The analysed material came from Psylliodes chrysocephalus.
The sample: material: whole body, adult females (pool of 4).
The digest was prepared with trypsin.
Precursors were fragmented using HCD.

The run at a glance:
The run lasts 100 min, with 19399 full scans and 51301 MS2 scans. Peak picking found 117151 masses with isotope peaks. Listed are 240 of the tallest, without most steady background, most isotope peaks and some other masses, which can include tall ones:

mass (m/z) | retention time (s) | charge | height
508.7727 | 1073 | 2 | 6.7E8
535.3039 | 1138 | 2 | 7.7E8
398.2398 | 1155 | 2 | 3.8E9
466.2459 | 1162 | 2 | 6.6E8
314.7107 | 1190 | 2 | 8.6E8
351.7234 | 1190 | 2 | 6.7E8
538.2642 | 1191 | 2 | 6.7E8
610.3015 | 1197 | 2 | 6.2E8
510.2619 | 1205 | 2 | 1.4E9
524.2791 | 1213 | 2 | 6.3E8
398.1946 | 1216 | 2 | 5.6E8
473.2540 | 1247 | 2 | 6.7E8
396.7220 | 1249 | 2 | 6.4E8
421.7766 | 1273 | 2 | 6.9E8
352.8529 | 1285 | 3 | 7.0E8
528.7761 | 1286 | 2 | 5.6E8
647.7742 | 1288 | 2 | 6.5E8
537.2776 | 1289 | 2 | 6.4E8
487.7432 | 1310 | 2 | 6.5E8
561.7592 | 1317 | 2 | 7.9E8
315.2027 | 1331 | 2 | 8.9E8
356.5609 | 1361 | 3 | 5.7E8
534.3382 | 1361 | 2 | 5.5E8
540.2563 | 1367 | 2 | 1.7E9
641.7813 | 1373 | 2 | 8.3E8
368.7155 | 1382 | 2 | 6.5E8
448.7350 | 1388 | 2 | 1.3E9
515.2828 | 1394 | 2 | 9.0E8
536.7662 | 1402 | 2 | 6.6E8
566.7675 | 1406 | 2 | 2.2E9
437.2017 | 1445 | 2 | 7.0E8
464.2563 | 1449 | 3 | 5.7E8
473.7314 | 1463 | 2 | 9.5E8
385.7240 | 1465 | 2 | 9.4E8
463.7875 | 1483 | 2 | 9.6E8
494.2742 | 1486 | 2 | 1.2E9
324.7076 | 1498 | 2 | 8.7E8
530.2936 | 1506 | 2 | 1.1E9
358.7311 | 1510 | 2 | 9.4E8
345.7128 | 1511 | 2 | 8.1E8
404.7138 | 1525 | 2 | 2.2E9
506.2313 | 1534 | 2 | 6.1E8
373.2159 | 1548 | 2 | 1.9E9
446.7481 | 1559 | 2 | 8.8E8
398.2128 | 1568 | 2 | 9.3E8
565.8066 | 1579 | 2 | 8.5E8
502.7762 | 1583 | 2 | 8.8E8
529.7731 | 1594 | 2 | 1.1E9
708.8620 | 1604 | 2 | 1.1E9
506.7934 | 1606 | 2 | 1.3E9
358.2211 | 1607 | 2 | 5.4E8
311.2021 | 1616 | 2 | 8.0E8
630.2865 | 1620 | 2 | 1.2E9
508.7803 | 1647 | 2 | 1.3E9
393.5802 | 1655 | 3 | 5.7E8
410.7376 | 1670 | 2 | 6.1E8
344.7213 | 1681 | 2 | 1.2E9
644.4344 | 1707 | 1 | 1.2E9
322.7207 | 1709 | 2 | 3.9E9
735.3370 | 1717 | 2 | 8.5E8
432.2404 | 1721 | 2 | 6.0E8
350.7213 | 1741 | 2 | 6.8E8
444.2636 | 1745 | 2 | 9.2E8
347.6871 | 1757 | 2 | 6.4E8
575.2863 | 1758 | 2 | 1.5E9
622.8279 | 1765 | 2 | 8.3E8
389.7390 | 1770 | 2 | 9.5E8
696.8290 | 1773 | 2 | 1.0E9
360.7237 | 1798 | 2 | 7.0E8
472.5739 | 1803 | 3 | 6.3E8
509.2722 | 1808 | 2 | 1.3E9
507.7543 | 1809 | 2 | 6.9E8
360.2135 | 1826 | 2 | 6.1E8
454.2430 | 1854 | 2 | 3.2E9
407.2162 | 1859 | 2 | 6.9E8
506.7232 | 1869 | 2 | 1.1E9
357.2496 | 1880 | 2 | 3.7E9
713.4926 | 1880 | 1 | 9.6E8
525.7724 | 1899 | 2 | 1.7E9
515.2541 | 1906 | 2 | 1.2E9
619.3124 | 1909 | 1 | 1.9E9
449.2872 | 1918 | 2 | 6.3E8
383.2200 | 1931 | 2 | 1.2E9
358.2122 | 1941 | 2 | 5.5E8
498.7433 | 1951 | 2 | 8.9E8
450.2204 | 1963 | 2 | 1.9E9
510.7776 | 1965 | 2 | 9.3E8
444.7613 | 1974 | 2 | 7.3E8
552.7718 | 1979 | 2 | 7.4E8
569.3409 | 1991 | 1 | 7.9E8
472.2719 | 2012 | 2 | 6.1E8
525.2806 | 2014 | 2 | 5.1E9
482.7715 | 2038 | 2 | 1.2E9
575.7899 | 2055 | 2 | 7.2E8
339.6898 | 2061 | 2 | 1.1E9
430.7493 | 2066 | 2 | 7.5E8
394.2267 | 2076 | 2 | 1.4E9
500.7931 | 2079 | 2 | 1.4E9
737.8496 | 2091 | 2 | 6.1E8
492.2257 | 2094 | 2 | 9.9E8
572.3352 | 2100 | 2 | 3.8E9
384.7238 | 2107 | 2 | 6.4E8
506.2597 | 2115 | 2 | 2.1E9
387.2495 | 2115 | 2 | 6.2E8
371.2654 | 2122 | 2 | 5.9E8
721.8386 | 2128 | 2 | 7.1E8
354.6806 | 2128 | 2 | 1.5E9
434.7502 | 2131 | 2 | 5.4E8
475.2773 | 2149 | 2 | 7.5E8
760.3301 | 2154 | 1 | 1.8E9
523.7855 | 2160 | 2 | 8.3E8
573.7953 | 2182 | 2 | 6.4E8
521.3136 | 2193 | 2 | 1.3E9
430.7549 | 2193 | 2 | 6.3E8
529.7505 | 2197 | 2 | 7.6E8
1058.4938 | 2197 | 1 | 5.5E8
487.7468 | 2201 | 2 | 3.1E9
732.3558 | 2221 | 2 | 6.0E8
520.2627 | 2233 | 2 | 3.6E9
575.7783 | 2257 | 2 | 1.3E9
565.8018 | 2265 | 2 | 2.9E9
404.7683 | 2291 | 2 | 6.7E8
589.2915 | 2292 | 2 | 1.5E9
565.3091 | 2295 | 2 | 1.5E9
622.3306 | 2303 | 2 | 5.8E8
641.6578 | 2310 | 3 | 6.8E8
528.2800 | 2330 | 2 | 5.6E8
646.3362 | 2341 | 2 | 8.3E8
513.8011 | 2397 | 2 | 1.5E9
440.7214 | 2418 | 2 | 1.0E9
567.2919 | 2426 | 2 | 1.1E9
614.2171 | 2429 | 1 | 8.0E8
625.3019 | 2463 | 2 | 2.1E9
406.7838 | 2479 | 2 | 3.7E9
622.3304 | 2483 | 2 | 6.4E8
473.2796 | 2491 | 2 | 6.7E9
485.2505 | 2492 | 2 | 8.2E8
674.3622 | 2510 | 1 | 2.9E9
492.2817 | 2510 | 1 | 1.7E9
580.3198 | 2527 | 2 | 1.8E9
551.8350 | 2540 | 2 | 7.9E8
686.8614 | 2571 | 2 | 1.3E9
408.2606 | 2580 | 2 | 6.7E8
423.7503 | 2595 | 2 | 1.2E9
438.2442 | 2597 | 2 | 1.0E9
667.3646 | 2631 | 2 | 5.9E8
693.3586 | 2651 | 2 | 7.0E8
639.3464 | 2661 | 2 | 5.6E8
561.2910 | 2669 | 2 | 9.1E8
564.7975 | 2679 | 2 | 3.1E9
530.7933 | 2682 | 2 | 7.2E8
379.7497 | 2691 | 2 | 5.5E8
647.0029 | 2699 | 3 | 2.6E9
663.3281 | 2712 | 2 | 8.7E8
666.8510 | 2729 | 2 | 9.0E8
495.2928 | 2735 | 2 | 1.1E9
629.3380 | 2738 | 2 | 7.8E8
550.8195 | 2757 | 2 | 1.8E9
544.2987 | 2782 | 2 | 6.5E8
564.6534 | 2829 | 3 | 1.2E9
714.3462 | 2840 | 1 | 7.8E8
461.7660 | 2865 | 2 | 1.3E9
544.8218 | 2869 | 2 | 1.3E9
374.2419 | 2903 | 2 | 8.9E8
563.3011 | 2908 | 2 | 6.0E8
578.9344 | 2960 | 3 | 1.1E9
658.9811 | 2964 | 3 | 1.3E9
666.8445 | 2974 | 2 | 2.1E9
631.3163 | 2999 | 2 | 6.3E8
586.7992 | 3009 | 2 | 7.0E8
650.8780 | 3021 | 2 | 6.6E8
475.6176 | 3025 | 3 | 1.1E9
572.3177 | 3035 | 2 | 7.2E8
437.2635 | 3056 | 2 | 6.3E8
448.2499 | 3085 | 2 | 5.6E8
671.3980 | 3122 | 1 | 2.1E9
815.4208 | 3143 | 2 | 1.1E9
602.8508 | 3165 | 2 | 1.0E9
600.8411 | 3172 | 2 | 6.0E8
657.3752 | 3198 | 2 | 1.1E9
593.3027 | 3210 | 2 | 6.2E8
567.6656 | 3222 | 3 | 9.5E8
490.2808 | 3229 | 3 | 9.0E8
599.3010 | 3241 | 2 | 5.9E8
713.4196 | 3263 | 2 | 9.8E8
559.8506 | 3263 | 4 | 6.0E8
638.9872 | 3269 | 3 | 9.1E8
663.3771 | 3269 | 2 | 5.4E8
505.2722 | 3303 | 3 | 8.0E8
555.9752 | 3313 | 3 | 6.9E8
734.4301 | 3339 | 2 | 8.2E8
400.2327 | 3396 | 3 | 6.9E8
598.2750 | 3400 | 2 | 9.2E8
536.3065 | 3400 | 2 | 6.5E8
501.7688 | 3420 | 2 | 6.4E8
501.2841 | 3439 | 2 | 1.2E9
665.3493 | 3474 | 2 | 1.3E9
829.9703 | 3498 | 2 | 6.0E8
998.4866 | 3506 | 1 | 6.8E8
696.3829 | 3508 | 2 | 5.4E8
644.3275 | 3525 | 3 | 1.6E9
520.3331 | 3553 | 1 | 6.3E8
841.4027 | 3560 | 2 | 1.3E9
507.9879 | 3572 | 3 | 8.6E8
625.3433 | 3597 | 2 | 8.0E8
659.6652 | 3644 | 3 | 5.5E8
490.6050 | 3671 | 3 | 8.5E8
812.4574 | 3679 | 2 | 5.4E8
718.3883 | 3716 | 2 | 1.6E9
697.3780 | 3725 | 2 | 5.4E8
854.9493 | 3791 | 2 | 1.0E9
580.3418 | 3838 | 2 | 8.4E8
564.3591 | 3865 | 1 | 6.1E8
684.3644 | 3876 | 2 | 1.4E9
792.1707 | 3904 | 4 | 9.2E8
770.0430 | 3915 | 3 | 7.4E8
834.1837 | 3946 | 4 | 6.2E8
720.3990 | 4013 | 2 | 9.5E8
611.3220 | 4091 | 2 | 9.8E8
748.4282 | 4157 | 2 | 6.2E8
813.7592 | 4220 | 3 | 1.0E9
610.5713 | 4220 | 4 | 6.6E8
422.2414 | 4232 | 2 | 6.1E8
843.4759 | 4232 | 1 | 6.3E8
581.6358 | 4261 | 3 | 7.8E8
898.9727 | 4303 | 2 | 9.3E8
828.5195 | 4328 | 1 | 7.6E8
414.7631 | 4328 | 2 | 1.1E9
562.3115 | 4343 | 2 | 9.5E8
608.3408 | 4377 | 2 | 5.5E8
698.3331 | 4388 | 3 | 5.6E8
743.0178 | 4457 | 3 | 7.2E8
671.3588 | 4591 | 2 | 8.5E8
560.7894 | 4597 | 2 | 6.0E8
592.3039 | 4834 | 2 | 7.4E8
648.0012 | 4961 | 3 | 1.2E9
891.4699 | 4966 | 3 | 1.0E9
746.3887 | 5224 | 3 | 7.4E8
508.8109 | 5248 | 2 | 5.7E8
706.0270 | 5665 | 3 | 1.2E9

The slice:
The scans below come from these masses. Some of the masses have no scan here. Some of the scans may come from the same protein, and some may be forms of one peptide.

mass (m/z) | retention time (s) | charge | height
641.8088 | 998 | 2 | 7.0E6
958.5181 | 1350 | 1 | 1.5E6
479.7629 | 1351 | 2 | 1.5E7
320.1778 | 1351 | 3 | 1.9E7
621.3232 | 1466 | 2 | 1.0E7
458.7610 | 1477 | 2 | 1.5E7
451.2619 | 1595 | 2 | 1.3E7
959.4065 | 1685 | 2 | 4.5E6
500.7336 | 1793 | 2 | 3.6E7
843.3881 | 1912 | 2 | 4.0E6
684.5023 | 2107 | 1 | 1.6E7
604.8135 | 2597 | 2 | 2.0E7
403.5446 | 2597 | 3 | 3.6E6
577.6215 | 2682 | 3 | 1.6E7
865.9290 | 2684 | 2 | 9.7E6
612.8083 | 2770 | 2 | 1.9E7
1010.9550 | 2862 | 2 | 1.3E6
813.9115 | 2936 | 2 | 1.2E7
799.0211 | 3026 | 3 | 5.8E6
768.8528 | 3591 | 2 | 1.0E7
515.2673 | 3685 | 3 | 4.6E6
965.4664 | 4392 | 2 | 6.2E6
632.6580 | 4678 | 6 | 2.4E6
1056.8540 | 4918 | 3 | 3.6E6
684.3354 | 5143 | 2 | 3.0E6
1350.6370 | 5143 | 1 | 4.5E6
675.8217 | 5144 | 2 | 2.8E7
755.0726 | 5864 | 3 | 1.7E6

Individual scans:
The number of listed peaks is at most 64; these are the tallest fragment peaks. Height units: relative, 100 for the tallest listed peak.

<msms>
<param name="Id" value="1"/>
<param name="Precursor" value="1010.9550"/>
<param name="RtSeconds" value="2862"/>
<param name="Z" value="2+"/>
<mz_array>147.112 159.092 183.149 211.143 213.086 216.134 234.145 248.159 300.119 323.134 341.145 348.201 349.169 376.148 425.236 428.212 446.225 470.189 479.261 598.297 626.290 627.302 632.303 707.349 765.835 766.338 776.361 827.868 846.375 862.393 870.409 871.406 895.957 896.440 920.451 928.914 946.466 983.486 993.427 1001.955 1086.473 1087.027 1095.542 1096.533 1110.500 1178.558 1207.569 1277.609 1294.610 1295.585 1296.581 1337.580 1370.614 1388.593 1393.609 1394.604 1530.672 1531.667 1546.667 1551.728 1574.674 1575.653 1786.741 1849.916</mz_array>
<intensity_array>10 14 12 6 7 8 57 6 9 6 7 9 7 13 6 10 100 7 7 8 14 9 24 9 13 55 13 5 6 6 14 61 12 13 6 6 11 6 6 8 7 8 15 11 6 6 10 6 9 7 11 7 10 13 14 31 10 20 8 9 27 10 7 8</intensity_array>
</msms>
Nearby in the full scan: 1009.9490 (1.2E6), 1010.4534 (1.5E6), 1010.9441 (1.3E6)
Best hit: YDPIHGYN[Deamidated]YTYWPDSK as its M+1 isotope (fairly confident)
Annotation: {"147.11": "y1", "234.15": "y2", "349.17": "y3", "446.23": "y4", "632.30": "y5", "1337.58": "y10", "1394.60": "y11", "1531.67": "y12", "766.34": "y12^2", "871.41": "y14^2", "928.91": "y15^2", "376.15": "b3", "626.29": "b5", "846.38": "b7", "1388.59": "b11", "1574.67": "b12", "1786.74": "b14", "216.13": "y2-H2O", "428.21": "y4-H2O", "862.39": "y14-H2O^2", "598.30": "a5", "1546.67": "a12", "183.15": "PI-CO internal", "211.14": "PI internal", "213.09": "DP internal", "300.12": "PDS internal", "348.20": "PIH internal", "159.09": "imm. W"}

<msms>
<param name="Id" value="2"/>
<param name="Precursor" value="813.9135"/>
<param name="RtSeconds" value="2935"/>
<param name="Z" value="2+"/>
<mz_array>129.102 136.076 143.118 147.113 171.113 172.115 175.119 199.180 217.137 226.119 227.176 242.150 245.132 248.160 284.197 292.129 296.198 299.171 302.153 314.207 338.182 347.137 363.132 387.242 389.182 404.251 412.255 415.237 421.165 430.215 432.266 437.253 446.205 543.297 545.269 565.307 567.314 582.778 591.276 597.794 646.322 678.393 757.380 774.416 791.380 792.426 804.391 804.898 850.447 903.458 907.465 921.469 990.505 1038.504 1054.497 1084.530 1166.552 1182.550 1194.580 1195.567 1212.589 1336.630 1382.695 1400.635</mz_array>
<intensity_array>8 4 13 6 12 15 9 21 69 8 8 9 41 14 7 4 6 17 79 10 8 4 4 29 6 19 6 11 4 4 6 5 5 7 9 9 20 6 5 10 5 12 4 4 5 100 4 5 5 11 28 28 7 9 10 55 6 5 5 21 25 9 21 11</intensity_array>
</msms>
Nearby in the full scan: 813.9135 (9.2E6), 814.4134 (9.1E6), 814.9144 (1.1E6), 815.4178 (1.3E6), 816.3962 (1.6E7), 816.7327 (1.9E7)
Best hit: MLGLQYEPQYGVTK (confident)
Annotation: {"147.11": "y1", "248.16": "y2", "404.25": "y4", "567.31": "y5", "792.43": "y7", "921.47": "y8", "1084.53": "y9", "1212.59": "y10", "1382.70": "y12", "245.13": "b2", "302.15": "b3", "415.24": "b4", "543.30": "b5", "129.10": "y1-H2O", "774.42": "y7-H2O", "903.46": "y8-H2O", "1194.58": "y10-H2O", "1195.57": "y10-NH3", "597.79": "y10-H2O^2", "217.14": "a2", "387.24": "a4", "143.12": "LG-CO internal", "171.11": "LG internal", "226.12": "PQ internal", "242.15": "LQ internal", "284.20": "LGL internal", "292.13": "QY internal", "299.17": "GLQ internal", "389.18": "PQY internal", "412.26": "LGLQ internal", "446.21": "PQYG internal", "545.27": "PQYGV internal", "646.32": "PQYGVT internal", "136.08": "imm. Y"}
Probable co-eluting peptide: IISMQM[Oxidation]GGDLGAVYR/2 at m/z 813.90, with y1 175.12, b2 227.18, b3 314.21, y2 338.18, y3 437.25, y5 565.31, y6 678.39, y8 850.45, y9 907.47, y10 1054.50, y11 1182.55, y13 1400.64

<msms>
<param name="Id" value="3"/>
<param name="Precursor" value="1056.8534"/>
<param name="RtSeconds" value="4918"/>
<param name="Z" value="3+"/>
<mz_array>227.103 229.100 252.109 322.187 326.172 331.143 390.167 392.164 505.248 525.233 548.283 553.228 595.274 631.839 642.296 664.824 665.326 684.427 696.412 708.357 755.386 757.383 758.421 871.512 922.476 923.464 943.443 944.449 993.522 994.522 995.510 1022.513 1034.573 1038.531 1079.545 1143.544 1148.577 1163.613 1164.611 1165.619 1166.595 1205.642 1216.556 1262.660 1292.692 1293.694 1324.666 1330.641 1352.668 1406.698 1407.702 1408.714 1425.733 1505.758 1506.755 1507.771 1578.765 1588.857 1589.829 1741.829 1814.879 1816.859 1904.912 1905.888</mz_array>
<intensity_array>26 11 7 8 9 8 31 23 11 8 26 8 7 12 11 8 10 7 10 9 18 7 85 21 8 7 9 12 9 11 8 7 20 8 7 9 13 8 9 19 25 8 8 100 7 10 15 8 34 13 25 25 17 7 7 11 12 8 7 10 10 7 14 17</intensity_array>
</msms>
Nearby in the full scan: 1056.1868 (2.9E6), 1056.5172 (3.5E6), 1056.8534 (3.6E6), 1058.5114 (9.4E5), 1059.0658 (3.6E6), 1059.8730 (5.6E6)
Best hit: ITRPLDYYGSWPEYYPMYLPIPEFR as its M+2 isotope (confident)
Annotation: {"322.19": "y2", "548.28": "y4", "758.42": "y6", "871.51": "y7", "1034.57": "y8", "1165.62": "y9", "1262.66": "y10", "631.84": "y10^2", "1425.73": "y11", "1814.88": "y14", "696.41": "b6", "1022.51": "b8", "1079.55": "b9", "1166.60": "b10", "1352.67": "b11", "1578.77": "b13", "1741.83": "b14", "1904.91": "b15", "1407.70": "y11-H2O", "1408.71": "y11-NH3", "1148.58": "b10-H2O", "944.45": "b15-NH3^2", "1324.67": "a11", "227.10": "PE internal", "229.10": "PM internal", "326.17": "PLD internal", "331.14": "GSW internal", "390.17": "PEY internal", "392.16": "YPM internal", "505.25": "PMYL internal", "553.23": "PEYY internal"}

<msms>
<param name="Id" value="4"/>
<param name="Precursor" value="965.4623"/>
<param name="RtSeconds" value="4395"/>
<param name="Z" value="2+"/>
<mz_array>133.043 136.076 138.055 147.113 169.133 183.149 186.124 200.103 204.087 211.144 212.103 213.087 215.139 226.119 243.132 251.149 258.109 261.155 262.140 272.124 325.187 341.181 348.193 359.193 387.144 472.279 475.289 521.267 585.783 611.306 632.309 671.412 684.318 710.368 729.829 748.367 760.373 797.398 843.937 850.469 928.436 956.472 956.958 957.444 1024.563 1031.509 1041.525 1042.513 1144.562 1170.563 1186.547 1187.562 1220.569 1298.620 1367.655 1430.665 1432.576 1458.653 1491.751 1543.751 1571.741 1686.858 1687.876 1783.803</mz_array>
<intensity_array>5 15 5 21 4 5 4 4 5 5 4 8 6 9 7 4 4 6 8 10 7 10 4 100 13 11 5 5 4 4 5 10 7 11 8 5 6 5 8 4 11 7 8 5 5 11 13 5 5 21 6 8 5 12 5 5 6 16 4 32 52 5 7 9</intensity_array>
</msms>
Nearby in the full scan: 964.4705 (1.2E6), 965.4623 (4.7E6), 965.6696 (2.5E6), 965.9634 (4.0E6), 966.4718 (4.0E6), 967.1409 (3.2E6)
Best hit: C[Pyro-carbamidomethyl]SRPIISMLEQC[Carbamidomethyl]LPDK (leaning)
Annotation: {"147.11": "y1", "262.14": "y2", "359.19": "y3", "472.28": "y4", "632.31": "y5", "760.37": "y6", "1220.57": "y10", "387.14": "b3", "710.37": "b6", "797.40": "b7", "928.44": "b8", "1041.53": "b9", "521.27": "b9^2", "1170.56": "b10", "585.78": "b10^2", "1298.62": "b11", "1458.65": "b12", "729.83": "b12^2", "1571.74": "b13", "1783.80": "b15", "341.18": "y3-H2O", "1430.67": "a12", "1543.75": "a13", "956.47": "precursor-H2O^2", "956.96": "precursor-NH3^2", "183.15": "PI-CO internal", "211.14": "PI internal", "213.09": "PD internal", "215.14": "LE-CO internal", "243.13": "LE internal", "258.11": "EQ internal", "133.04": "imm. C(cam)"}

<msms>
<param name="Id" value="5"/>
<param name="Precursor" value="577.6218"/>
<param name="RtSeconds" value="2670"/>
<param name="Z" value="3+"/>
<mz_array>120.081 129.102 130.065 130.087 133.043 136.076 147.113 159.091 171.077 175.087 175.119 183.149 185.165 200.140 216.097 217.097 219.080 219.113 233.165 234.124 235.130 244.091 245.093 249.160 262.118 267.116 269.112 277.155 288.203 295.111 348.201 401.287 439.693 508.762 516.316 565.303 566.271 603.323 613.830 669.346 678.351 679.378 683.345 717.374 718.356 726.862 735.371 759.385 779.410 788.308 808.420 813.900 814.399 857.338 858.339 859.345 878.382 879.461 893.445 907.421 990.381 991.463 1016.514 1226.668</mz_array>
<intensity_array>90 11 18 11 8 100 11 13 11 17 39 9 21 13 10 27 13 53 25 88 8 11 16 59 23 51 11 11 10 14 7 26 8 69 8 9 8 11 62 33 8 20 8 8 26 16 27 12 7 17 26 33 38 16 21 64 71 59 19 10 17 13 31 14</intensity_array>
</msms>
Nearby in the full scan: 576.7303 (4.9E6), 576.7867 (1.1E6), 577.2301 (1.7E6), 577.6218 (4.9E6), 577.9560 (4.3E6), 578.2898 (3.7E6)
Best hit: NFNEPLHAEYDLIR (confident)
Annotation: {"175.12": "y1", "288.20": "y2", "401.29": "y3", "516.32": "y4", "679.38": "y5", "808.42": "y6", "879.46": "y7", "1016.51": "y8", "508.76": "y8^2", "565.30": "y9^2", "613.83": "y10^2", "678.35": "y11^2", "735.37": "y12^2", "262.12": "b2", "669.35": "y11-H2O^2", "726.86": "y12-NH3^2", "245.09": "b2-NH3", "234.12": "a2", "216.10": "NE-CO internal", "244.09": "NE internal", "348.20": "PLH internal", "120.08": "imm. F", "136.08": "imm. Y"}

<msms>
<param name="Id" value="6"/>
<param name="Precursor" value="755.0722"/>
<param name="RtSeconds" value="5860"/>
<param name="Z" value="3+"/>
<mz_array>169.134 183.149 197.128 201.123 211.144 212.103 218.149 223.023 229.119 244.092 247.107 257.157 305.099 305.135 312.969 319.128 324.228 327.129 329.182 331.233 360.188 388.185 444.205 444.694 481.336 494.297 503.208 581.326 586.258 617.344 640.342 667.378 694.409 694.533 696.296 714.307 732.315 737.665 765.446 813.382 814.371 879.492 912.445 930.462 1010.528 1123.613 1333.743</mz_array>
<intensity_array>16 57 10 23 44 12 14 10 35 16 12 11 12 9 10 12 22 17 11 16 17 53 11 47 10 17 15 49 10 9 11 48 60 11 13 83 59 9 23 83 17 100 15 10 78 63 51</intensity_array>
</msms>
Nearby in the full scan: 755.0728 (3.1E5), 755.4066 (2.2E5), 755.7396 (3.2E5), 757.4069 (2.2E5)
Best hit: [Gln->pyro-Glu]-QYLDQTVVPILMNALSYLAK (confident)
Annotation: {"218.15": "y2", "331.23": "y3", "494.30": "y4", "581.33": "y5", "694.41": "y6", "765.45": "y7", "879.49": "y8", "1010.53": "y9", "1123.61": "y10", "1333.74": "y12", "667.38": "y12^2", "388.19": "b3", "503.21": "b4", "732.32": "b6", "930.46": "b8", "201.12": "y2-NH3", "714.31": "b6-H2O", "813.38": "b7-H2O", "912.45": "b8-H2O", "247.11": "a2", "360.19": "a3", "169.13": "VP-CO internal", "183.15": "PI-CO internal", "197.13": "VP internal", "211.14": "PI internal", "229.12": "LD internal", "244.09": "DQ internal", "324.23": "PIL internal", "329.18": "QTV internal", "444.21": "DQTV internal", "640.34": "PILMNA internal"}

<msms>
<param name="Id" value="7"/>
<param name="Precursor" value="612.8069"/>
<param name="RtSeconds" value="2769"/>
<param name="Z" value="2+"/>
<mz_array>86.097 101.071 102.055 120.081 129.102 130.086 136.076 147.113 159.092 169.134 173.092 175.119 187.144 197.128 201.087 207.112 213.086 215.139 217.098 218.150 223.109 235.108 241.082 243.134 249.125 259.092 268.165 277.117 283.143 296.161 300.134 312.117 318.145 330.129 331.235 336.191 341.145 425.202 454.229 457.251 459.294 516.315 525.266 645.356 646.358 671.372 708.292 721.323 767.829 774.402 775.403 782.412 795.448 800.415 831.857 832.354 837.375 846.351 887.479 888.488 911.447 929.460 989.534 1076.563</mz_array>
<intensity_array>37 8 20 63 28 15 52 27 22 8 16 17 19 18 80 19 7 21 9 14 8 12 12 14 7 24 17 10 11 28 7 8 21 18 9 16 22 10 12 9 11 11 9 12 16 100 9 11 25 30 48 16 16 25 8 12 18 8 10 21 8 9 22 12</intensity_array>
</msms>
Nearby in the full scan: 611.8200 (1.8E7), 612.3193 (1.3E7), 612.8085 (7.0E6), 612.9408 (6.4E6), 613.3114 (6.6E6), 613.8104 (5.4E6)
Best hit: [Gln->pyro-Glu]-QLAEEPDQLAK (confident)
Annotation: {"147.11": "y1", "218.15": "y2", "331.24": "y3", "459.29": "y4", "671.37": "y6", "336.19": "y6^2", "800.42": "y7", "929.46": "y8", "296.16": "b3", "425.20": "b4", "129.10": "y1-H2O", "130.09": "y1-NH3", "782.41": "y7-H2O", "911.45": "y8-H2O", "207.11": "b2-H2O", "197.13": "a2", "268.17": "a3", "312.12": "AEE-H2O internal", "330.13": "AEE internal", "341.15": "PDQ internal", "454.23": "PDQL internal", "525.27": "PDQLA internal", "86.10": "imm. L/I", "101.07": "imm. Q", "102.06": "imm. E"}

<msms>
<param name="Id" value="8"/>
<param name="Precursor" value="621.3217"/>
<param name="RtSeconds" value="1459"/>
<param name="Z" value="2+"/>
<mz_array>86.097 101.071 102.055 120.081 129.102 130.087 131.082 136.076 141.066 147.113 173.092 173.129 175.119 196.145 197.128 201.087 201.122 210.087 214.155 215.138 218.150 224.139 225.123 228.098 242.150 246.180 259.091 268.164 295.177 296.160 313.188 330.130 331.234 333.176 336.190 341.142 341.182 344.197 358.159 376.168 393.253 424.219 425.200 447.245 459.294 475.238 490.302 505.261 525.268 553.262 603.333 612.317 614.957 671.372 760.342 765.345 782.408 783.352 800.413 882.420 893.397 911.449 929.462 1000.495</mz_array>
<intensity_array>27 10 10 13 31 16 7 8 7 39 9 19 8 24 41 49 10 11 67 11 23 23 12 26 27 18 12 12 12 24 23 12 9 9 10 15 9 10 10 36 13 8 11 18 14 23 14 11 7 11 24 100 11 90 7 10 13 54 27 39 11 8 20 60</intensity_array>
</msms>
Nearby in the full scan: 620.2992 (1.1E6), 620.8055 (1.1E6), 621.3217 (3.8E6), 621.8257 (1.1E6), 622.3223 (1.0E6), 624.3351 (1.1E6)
Against scan 7, the neutral mass is about 17.03 Da heavier. Shared peaks include that scan's y1, y2, y3, y4, y6, y6^2, y7 and y8. Moved by the same mass: that scan's b3 to 313.19.
Best hit: QLAEEPDQLAK (confident)
Annotation: {"147.11": "y1", "218.15": "y2", "331.23": "y3", "459.29": "y4", "671.37": "y6", "336.19": "y6^2", "800.41": "y7", "929.46": "y8", "1000.50": "y9", "242.15": "b2", "313.19": "b3", "783.35": "b7", "129.10": "y1-H2O", "130.09": "y1-NH3", "201.12": "y2-NH3", "782.41": "y7-H2O", "911.45": "y8-H2O", "224.14": "b2-H2O", "225.12": "b2-NH3", "295.18": "b3-H2O", "296.16": "b3-NH3", "424.22": "b4-H2O", "425.20": "b4-NH3", "553.26": "b5-H2O", "765.35": "b7-H2O", "893.40": "b8-H2O", "101.07": "a1", "214.16": "a2", "612.32": "precursor-H2O^2", "173.09": "AE-CO internal", "201.09": "AE internal", "259.09": "EE internal", "330.13": "AEE internal", "525.27": "PDQLA internal", "86.10": "imm. L/I", "102.06": "imm. E"}

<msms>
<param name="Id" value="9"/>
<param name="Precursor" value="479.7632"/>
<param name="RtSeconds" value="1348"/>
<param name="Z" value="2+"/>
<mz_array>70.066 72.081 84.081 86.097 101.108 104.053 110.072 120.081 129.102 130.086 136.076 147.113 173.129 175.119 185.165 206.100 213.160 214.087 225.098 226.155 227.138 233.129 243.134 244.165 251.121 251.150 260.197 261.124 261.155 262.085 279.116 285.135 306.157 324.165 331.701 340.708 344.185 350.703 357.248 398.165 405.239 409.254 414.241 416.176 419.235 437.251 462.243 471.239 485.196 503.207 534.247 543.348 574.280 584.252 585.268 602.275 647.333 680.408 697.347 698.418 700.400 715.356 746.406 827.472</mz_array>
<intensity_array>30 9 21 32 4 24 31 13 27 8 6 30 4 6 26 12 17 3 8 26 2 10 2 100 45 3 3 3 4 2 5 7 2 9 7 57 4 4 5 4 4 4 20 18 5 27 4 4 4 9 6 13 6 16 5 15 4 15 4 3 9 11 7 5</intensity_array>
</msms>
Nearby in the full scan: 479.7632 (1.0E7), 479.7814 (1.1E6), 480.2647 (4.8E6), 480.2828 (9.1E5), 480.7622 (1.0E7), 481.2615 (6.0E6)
Best hit: MFHSVIPK (confident)
Annotation: {"147.11": "y1", "244.17": "y2", "357.25": "y3", "543.35": "y5", "680.41": "y6", "340.71": "y6^2", "827.47": "y7", "414.24": "y7^2", "279.12": "b2", "416.18": "b3", "503.21": "b4", "602.28": "b5", "715.36": "b6", "129.10": "y1-H2O", "130.09": "y1-NH3", "226.16": "y2-H2O", "227.14": "y2-NH3", "331.70": "y6-H2O^2", "405.24": "y7-H2O^2", "398.17": "b3-H2O", "485.20": "b4-H2O", "697.35": "b6-H2O", "251.12": "a2", "574.28": "a5", "185.17": "VI-CO internal", "213.16": "VI internal", "225.10": "HS internal", "285.14": "FH internal", "306.16": "HSV-H2O internal", "324.17": "HSV internal", "437.25": "HSVI internal", "70.07": "imm. P", "72.08": "imm. V", "84.08": "imm. K-NH3", "86.10": "imm. L/I", "101.11": "imm. K", "104.05": "imm. M", "110.07": "imm. H", "120.08": "imm. F"}

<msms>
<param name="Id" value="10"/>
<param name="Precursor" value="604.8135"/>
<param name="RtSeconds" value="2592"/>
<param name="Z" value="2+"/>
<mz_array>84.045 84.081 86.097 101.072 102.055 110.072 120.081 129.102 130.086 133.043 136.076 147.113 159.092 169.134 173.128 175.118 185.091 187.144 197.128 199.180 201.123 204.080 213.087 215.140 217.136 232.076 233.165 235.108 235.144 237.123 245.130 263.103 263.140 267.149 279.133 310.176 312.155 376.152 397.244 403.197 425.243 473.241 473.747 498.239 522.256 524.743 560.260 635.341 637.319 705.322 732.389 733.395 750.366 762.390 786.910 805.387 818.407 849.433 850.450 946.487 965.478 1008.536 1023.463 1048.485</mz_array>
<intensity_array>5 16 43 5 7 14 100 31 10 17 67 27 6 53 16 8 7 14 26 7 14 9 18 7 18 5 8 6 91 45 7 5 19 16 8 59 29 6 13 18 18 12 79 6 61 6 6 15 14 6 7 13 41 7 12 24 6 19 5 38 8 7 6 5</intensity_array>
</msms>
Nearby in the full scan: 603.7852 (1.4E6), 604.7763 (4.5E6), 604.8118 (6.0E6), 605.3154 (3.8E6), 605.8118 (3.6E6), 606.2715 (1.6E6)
Best hit: YVPVDIPDYK (confident)
Annotation: {"147.11": "y1", "310.18": "y2", "522.26": "y4", "635.34": "y5", "750.37": "y6", "849.43": "y7", "946.49": "y8", "473.75": "y8^2", "263.14": "b2", "129.10": "y1-H2O", "130.09": "y1-NH3", "245.13": "b2-H2O", "235.14": "a2", "169.13": "VP-CO internal", "185.09": "PD-CO internal", "197.13": "VP internal", "213.09": "PD internal", "312.16": "PVD internal", "376.15": "PDY internal", "637.32": "PVDIPD internal", "84.08": "imm. K-NH3", "86.10": "imm. L/I", "136.08": "imm. Y"}

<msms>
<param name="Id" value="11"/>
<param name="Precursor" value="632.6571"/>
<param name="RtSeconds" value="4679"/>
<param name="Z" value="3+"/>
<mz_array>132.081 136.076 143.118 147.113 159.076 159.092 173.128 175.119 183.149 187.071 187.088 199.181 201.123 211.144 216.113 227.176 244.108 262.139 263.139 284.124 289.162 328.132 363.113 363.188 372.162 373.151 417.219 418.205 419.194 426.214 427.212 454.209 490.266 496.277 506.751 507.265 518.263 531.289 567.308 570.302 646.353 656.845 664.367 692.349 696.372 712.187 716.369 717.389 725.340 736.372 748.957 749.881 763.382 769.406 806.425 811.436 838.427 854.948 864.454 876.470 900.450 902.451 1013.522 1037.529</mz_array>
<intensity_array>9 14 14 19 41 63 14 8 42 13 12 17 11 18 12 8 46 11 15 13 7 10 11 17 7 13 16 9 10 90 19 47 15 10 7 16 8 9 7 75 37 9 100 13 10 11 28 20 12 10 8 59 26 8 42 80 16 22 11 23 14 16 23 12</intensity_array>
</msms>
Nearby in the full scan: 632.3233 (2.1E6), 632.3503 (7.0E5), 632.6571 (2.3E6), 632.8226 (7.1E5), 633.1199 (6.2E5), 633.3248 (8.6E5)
Best hit: DAPLGEWLHLATEVTDK as its M+1 isotope (confident)
Annotation: {"147.11": "y1", "262.14": "y2", "363.19": "y3", "692.35": "y6", "763.38": "y7", "876.47": "y8", "1013.52": "y9", "507.27": "y9^2", "656.85": "y11^2", "749.88": "y13^2", "806.43": "y14^2", "854.95": "y15^2", "570.30": "y15^3", "187.07": "b2", "284.12": "b3", "159.08": "a2", "373.15": "GEW internal", "696.37": "PLGEWL internal", "159.09": "imm. W"}

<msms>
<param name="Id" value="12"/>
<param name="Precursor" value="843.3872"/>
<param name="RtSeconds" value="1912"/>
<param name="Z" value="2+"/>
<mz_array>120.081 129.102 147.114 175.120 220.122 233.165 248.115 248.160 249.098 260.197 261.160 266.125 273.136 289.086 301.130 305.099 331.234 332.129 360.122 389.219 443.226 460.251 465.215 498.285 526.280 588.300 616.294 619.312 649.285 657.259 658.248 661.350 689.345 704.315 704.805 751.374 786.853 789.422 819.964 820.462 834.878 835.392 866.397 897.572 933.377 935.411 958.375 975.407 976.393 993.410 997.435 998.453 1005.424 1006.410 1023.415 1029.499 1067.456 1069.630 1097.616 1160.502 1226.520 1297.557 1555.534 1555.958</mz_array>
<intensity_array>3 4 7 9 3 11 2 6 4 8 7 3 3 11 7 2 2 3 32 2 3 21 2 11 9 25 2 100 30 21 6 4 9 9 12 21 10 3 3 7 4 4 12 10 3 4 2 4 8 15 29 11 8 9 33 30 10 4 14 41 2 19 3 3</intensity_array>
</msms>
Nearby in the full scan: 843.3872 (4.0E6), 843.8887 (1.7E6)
Best hit: LFQHYMDYQPSTR (confident)
Annotation: {"175.12": "y1", "460.25": "y4", "588.30": "y5", "751.37": "y6", "866.40": "y7", "997.44": "y8", "1160.50": "y9", "1297.56": "y10", "649.29": "y10^2", "786.85": "y12^2", "261.16": "b2", "389.22": "b3", "526.28": "b4", "689.35": "b5", "935.41": "b7", "1226.52": "b9", "443.23": "y4-NH3", "704.32": "y11-H2O^2", "704.81": "y11-NH3^2", "233.17": "a2", "498.29": "a4", "661.35": "a5", "834.88": "precursor-NH3^2", "266.13": "QH internal", "273.14": "HY-CO internal", "301.13": "HY internal", "120.08": "imm. F"}

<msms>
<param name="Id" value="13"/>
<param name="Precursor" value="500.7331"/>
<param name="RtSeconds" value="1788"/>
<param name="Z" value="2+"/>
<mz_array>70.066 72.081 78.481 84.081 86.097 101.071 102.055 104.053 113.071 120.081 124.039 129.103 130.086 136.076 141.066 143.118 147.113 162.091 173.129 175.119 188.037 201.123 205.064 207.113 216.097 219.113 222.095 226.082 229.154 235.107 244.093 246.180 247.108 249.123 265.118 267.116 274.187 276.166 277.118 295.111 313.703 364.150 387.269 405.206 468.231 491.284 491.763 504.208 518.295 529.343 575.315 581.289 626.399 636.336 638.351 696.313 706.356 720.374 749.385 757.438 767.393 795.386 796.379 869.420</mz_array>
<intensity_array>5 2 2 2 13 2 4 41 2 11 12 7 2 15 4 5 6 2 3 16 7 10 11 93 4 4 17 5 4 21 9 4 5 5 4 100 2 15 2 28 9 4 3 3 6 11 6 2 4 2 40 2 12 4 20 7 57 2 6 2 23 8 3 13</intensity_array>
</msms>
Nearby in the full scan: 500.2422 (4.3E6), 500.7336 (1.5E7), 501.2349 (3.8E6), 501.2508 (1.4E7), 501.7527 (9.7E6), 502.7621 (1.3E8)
Best hit: MYMGLETR (confident)
Annotation: {"175.12": "y1", "276.17": "y2", "405.21": "y3", "518.30": "y4", "575.32": "y5", "706.36": "y6", "869.42": "y7", "295.11": "b2", "267.12": "a2", "86.10": "imm. L/I", "102.06": "imm. E", "104.05": "imm. M", "136.08": "imm. Y"}

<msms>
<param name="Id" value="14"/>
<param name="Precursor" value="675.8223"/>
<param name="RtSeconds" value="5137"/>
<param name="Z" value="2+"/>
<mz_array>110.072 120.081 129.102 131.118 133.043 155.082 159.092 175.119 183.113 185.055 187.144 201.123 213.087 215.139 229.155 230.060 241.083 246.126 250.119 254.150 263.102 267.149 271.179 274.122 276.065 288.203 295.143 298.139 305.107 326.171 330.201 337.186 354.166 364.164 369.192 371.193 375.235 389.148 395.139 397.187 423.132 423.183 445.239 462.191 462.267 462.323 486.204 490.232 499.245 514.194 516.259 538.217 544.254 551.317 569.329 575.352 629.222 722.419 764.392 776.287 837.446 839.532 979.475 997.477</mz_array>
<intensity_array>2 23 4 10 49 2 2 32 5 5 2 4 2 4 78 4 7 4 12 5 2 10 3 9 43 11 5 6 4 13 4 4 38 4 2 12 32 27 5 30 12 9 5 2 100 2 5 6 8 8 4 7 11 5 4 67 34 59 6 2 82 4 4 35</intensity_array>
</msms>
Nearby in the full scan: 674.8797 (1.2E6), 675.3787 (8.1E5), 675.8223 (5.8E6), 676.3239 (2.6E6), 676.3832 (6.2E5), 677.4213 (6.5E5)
Best hit: [Gln->pyro-Glu]-QELC[Carbamidomethyl]DFLSSLR (confident)
Annotation: {"175.12": "y1", "288.20": "y2", "375.24": "y3", "462.27": "y4", "575.35": "y5", "722.42": "y6", "837.45": "y7", "997.48": "y8", "499.25": "y8^2", "241.08": "b2", "354.17": "b3", "514.19": "b4", "629.22": "b5", "776.29": "b6", "271.18": "y2-NH3", "445.24": "y4-NH3", "979.48": "y8-H2O", "490.23": "y8-H2O^2", "213.09": "a2", "326.17": "a3", "486.20": "a4", "183.11": "LS-H2O internal", "201.12": "LS internal", "246.13": "LC[Carbamidomethyl]-CO internal", "263.10": "DF internal", "274.12": "LC[Carbamidomethyl] internal", "276.07": "C[Carbamidomethyl]D internal", "389.15": "LC[Carbamidomethyl]D internal", "423.13": "C[Carbamidomethyl]DF internal", "120.08": "imm. F", "133.04": "imm. C(cam)"}

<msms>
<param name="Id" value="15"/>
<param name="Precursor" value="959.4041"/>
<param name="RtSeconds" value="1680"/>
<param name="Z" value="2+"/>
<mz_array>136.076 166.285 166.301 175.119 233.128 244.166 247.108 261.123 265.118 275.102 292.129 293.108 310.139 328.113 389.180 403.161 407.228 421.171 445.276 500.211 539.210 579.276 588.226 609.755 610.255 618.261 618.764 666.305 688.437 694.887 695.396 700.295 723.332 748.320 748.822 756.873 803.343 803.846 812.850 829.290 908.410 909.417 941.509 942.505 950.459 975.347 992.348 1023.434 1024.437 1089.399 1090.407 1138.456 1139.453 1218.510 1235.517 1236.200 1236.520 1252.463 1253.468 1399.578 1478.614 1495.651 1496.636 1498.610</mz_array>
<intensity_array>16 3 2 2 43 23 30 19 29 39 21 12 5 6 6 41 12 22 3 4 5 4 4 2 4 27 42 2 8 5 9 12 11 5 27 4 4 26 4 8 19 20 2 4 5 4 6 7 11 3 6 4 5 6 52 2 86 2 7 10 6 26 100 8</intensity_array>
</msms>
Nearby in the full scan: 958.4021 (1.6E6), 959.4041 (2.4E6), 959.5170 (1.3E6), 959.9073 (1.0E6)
Best hit: EYQPYPDDGQGSGDYPK as its M+2 isotope (confident)
Annotation: {"244.17": "y2", "407.23": "y3", "579.28": "y5", "666.31": "y6", "723.33": "y7", "908.41": "y9", "1023.43": "y10", "1138.46": "y11", "1235.52": "y12", "618.26": "y12^2", "748.32": "y14^2", "293.11": "b2", "421.17": "b3", "609.76": "y12-NH3^2", "1478.61": "y14-NH3", "803.34": "y15-H2O^2", "275.10": "b2-H2O", "403.16": "b3-H2O", "500.21": "b4-H2O", "265.12": "a2", "233.13": "PY-CO internal", "261.12": "PY internal", "292.13": "YQ internal", "328.11": "PDD internal", "389.18": "YQP internal", "588.23": "PYPDD internal", "136.08": "imm. Y", "610.26": "y12-NH3^2+i", "618.76": "y12^2+i", "748.82": "y14^2+i", "803.85": "y15-H2O^2+i", "909.42": "y9+i", "1024.44": "y10+i", "1139.45": "y11+i", "1236.52": "y12+i"}

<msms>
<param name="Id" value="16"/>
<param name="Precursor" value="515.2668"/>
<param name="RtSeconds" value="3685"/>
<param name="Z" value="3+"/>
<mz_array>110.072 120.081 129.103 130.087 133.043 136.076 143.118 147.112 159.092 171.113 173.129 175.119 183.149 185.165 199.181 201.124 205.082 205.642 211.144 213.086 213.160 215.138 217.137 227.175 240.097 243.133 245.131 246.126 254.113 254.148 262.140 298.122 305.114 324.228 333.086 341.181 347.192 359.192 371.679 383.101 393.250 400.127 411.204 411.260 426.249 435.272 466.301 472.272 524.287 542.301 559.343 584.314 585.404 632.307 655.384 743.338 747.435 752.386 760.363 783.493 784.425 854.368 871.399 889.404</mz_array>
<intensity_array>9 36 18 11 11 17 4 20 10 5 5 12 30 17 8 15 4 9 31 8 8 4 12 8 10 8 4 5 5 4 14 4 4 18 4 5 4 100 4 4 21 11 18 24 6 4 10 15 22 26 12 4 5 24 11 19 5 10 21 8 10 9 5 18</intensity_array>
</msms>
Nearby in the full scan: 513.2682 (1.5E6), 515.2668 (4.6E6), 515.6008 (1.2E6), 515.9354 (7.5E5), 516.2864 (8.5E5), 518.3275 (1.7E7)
Best hit: PIISMLEQC[Carbamidomethyl]LPDK (confident)
Annotation: {"147.11": "y1", "262.14": "y2", "359.19": "y3", "472.27": "y4", "632.31": "y5", "760.36": "y6", "889.40": "y7", "211.14": "b2", "324.23": "b3", "411.26": "b4", "542.30": "b5", "655.38": "b6", "784.43": "b7", "129.10": "y1-H2O", "130.09": "y1-NH3", "341.18": "y3-H2O", "743.34": "y6-NH3", "371.68": "y6-H2O^2", "871.40": "y7-H2O", "393.25": "b4-H2O", "524.29": "b5-H2O", "183.15": "a2", "173.13": "IS-CO internal", "199.18": "II-CO internal", "201.12": "IS internal", "213.09": "PD internal", "215.14": "LE-CO internal", "217.14": "ML-CO internal", "227.18": "II internal", "243.13": "LE internal", "245.13": "ML internal", "133.04": "imm. C(cam)"}

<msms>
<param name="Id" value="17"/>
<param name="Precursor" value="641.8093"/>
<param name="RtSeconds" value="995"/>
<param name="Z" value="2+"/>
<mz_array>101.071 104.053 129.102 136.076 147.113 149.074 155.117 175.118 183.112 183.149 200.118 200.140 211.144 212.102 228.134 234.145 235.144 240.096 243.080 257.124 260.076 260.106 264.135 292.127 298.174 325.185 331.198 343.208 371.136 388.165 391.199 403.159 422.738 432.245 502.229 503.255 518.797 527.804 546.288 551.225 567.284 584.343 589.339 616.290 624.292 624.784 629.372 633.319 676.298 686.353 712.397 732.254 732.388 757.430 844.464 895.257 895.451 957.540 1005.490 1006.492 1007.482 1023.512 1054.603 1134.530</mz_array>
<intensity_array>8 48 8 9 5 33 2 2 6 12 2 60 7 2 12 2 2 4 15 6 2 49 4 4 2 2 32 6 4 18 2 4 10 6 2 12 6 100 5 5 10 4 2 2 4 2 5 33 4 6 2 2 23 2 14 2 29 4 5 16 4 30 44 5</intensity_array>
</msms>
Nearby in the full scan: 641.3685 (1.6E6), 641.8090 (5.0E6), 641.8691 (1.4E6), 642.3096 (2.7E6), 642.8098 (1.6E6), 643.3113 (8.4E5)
Best hit: MQQYVSNTPSK (confident)
Annotation: {"147.11": "y1", "234.15": "y2", "331.20": "y3", "432.25": "y4", "546.29": "y5", "633.32": "y6", "732.39": "y7", "895.45": "y8", "1023.51": "y9", "260.11": "b2", "388.17": "b3", "551.23": "b4", "129.10": "y1-H2O", "616.29": "y6-NH3", "1006.49": "y9-NH3", "503.26": "y9-H2O^2", "567.28": "y10-H2O^2", "243.08": "b2-NH3", "371.14": "b3-NH3", "257.12": "QQ internal", "264.14": "QY-CO internal", "292.13": "QY internal", "391.20": "QYV internal", "101.07": "imm. Q", "104.05": "imm. M", "136.08": "imm. Y"}

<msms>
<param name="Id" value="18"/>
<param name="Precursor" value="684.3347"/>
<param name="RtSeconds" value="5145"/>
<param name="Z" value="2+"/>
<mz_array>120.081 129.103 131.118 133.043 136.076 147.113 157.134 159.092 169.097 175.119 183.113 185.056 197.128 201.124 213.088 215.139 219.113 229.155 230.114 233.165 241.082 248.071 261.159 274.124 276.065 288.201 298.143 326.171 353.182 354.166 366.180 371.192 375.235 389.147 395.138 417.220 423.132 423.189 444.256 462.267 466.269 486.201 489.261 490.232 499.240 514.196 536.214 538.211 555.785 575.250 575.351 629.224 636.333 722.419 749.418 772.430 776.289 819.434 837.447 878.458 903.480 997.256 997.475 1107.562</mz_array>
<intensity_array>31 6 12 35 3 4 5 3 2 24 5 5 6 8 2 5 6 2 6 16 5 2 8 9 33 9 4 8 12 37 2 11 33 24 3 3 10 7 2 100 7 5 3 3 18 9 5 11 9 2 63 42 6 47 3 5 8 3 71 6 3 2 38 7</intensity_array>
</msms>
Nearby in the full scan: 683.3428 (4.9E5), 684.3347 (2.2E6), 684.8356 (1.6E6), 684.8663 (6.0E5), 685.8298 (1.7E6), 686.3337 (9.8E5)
Compared with scan 14, this peptide measures about 17.02 Da heavier. Shared peaks include scan 14's y2, y3, y4, y5, y6, y7, y8 and y8^2. Shifted by that mass: scan 14's b3 to 371.19.
Best hit: QELC[Carbamidomethyl]DFLSSLR (confident)
Annotation: {"175.12": "y1", "288.20": "y2", "375.24": "y3", "462.27": "y4", "575.35": "y5", "722.42": "y6", "837.45": "y7", "997.48": "y8", "499.24": "y8^2", "555.79": "y9^2", "371.19": "b3", "444.26": "y4-H2O", "819.43": "y7-H2O", "490.23": "y8-H2O^2", "241.08": "b2-NH3", "353.18": "b3-H2O", "354.17": "b3-NH3", "514.20": "b4-NH3", "629.22": "b5-NH3", "776.29": "b6-NH3", "230.11": "a2", "183.11": "LS-H2O internal", "201.12": "LS internal", "233.17": "FL-CO internal", "248.07": "C[Carbamidomethyl]D-CO internal", "261.16": "FL internal", "274.12": "LC[Carbamidomethyl] internal", "276.07": "C[Carbamidomethyl]D internal", "389.15": "LC[Carbamidomethyl]D internal", "423.13": "C[Carbamidomethyl]DF internal", "536.21": "LC[Carbamidomethyl]DF internal", "120.08": "imm. F", "133.04": "imm. C(cam)"}

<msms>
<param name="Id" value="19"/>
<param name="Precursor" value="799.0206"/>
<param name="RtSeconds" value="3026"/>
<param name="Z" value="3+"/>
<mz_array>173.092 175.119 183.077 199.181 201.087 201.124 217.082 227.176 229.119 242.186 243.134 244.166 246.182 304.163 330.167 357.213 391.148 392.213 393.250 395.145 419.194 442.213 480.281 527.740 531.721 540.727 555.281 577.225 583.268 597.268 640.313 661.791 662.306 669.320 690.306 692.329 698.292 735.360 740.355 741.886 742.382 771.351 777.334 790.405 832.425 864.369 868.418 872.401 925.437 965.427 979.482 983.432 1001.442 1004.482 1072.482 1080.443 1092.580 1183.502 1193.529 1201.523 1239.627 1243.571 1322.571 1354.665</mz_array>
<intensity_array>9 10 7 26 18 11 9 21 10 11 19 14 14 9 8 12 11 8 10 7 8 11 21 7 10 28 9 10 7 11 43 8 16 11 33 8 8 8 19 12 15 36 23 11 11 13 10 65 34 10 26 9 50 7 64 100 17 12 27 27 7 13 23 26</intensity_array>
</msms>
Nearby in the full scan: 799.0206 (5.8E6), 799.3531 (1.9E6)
Best hit: MREC[Carbamidomethyl]ISSTDLEAETMC[Carbamidomethyl]SFVK as its M+1 isotope (confident)
Annotation: {"246.18": "y2", "393.25": "y3", "480.28": "y4", "640.31": "y5", "771.35": "y6", "872.40": "y7", "1001.44": "y8", "1072.48": "y9", "1201.52": "y10", "577.23": "b4", "690.31": "b5", "777.33": "b6", "864.37": "b7", "965.43": "b8", "1080.44": "b9", "540.73": "b9^2", "1193.53": "b10", "597.27": "b10^2", "1322.57": "b11", "661.79": "b11^2", "983.43": "y8-H2O", "527.74": "y9-H2O^2", "1183.50": "y10-H2O", "531.72": "b9-H2O^2", "173.09": "EA-CO internal", "183.08": "EA-H2O internal", "201.09": "EA internal", "201.12": "IS internal", "217.08": "TD internal", "229.12": "DL internal", "243.13": "LE internal", "330.17": "TDL internal", "391.15": "SSTD internal"}

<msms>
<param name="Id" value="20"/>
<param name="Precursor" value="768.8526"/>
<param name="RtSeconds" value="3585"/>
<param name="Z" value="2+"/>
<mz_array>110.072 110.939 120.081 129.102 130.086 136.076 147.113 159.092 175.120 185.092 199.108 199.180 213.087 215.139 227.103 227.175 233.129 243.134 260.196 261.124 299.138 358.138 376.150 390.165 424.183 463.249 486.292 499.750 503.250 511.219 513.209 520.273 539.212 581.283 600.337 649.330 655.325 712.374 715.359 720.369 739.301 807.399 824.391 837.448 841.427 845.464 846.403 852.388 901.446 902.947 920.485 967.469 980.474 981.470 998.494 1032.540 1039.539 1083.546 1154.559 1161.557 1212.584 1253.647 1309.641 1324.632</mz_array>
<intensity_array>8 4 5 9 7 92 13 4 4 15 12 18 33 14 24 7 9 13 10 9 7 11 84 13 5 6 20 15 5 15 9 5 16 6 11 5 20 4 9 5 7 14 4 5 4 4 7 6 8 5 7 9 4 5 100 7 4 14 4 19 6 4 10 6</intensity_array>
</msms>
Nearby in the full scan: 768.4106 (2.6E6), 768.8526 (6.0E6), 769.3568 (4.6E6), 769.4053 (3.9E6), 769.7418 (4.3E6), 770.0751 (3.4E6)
Best hit: DPYYPWDNPELK (confident)
Annotation: {"147.11": "y1", "260.20": "y2", "486.29": "y4", "600.34": "y5", "715.36": "y6", "901.45": "y7", "998.49": "y8", "499.75": "y8^2", "1161.56": "y9", "581.28": "y9^2", "1324.63": "y10", "213.09": "b2", "376.15": "b3", "539.21": "b4", "129.10": "y1-H2O", "130.09": "y1-NH3", "980.47": "y8-H2O", "981.47": "y8-NH3", "358.14": "b3-H2O", "185.09": "a2", "511.22": "a4", "199.11": "PE-CO internal", "215.14": "EL-CO internal", "227.10": "PE internal", "233.13": "PY-CO internal", "243.13": "EL internal", "261.12": "PY internal", "513.21": "PWDN internal", "739.30": "PWDNPE internal", "136.08": "imm. Y", "159.09": "imm. W"}

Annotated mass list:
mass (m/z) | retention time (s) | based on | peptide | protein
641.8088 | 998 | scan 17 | MQQYVSNTPSK | Uncharacterized protein (A0A9P0G473)
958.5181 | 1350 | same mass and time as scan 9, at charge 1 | MFHSVIPK | NADH dehydrogenase [ubiquinone] 1 beta subcomplex subunit 8, mitochondrial (A0A9P0CZ06)
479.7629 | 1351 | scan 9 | MFHSVIPK | NADH dehydrogenase [ubiquinone] 1 beta subcomplex subunit 8, mitochondrial (A0A9P0CZ06)
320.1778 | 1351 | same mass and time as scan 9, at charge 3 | MFHSVIPK | NADH dehydrogenase [ubiquinone] 1 beta subcomplex subunit 8, mitochondrial (A0A9P0CZ06)
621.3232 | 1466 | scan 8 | QLAEEPDQLAK | Uncharacterized protein (A0A9P0G473)
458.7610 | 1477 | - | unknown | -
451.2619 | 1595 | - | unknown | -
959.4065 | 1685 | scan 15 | EYQPYPDDGQGSGDYPK as its M+2 isotope | NADH dehydrogenase [ubiquinone] 1 beta subcomplex subunit 8, mitochondrial (A0A9P0CZ06)
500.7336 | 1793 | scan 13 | MYMGLETR | Uncharacterized protein (A0A9P0GGQ3)
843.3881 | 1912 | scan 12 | LFQHYMDYQPSTR | Uncharacterized protein (A0A9P0GGQ3)
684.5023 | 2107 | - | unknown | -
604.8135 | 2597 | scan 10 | YVPVDIPDYK | Uncharacterized protein (A0A9P0GGQ3)
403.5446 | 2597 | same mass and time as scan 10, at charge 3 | YVPVDIPDYK | Uncharacterized protein (A0A9P0GGQ3)
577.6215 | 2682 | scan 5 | NFNEPLHAEYDLIR | NADH dehydrogenase [ubiquinone] 1 beta subcomplex subunit 8, mitochondrial (A0A9P0CZ06)
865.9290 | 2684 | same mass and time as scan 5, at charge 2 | NFNEPLHAEYDLIR | NADH dehydrogenase [ubiquinone] 1 beta subcomplex subunit 8, mitochondrial (A0A9P0CZ06)
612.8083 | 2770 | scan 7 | [Gln->pyro-Glu]-QLAEEPDQLAK | Uncharacterized protein (A0A9P0G473)
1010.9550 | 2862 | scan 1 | YDPIHGYN[Deamidated]YTYWPDSK as its M+1 isotope | Uncharacterized protein (A0A9P0GGQ3)
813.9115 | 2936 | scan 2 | MLGLQYEPQYGVTK | Uncharacterized protein (A0A9P0GGQ3)
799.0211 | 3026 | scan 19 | MREC[Carbamidomethyl]ISSTDLEAETMC[Carbamidomethyl]SFVK as its M+1 isotope | Uncharacterized protein (A0A9P0G473)
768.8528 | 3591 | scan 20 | DPYYPWDNPELK | NADH dehydrogenase [ubiquinone] 1 beta subcomplex subunit 8, mitochondrial (A0A9P0CZ06)
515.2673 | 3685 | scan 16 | PIISMLEQC[Carbamidomethyl]LPDK | Uncharacterized protein (A0A9P0G473)
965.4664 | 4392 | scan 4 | C[Pyro-carbamidomethyl]SRPIISMLEQC[Carbamidomethyl]LPDK (uncertain) | Uncharacterized protein (A0A9P0G473), if the peptide is right
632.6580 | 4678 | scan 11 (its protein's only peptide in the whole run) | DAPLGEWLHLATEVTDK as its M+1 isotope | DDHD domain-containing protein (A0A9P0CH31) (rests on one peptide)
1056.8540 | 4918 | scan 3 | ITRPLDYYGSWPEYYPMYLPIPEFR as its M+2 isotope | Uncharacterized protein (A0A9P0GGQ3)
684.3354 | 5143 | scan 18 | QELC[Carbamidomethyl]DFLSSLR | Uncharacterized protein (A0A9P0G473)
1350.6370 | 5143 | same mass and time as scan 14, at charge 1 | [Gln->pyro-Glu]-QELC[Carbamidomethyl]DFLSSLR | Uncharacterized protein (A0A9P0G473)
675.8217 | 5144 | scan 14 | [Gln->pyro-Glu]-QELC[Carbamidomethyl]DFLSSLR | Uncharacterized protein (A0A9P0G473)
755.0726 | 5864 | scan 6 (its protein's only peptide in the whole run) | [Gln->pyro-Glu]-QYLDQTVVPILMNALSYLAK | Dpy-30-like protein (A0A9P0G918) (rests on one peptide)

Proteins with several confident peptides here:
- Scans 1, 2, 3, 10, 12 and 13: 6 peptides of Uncharacterized protein (PSYICH_LOCUS9591, A0A9P0GGQ3). These scans cover residues 1-14, 23-57, 71-94 and 128-140 of its 153 residues.
- Scans 5, 9, 15 and 20: 4 peptides of NADH dehydrogenase [ubiquinone] 1 beta subcomplex subunit 8, mitochondrial (PSYICH_LOCUS11089, A0A9P0CZ06). These scans cover residues 58-74, 84-95, 97-110 and 150-157 of its 173 residues.
- Scans 7, 8, 14, 16, 17, 18 and 19: 5 peptides of Uncharacterized protein (PSYICH_LOCUS2959, A0A9P0G473). These scans cover residues 39-49, 72-91, 100-112 and 163-184 of its 228 residues. Scan 4 may belong here too.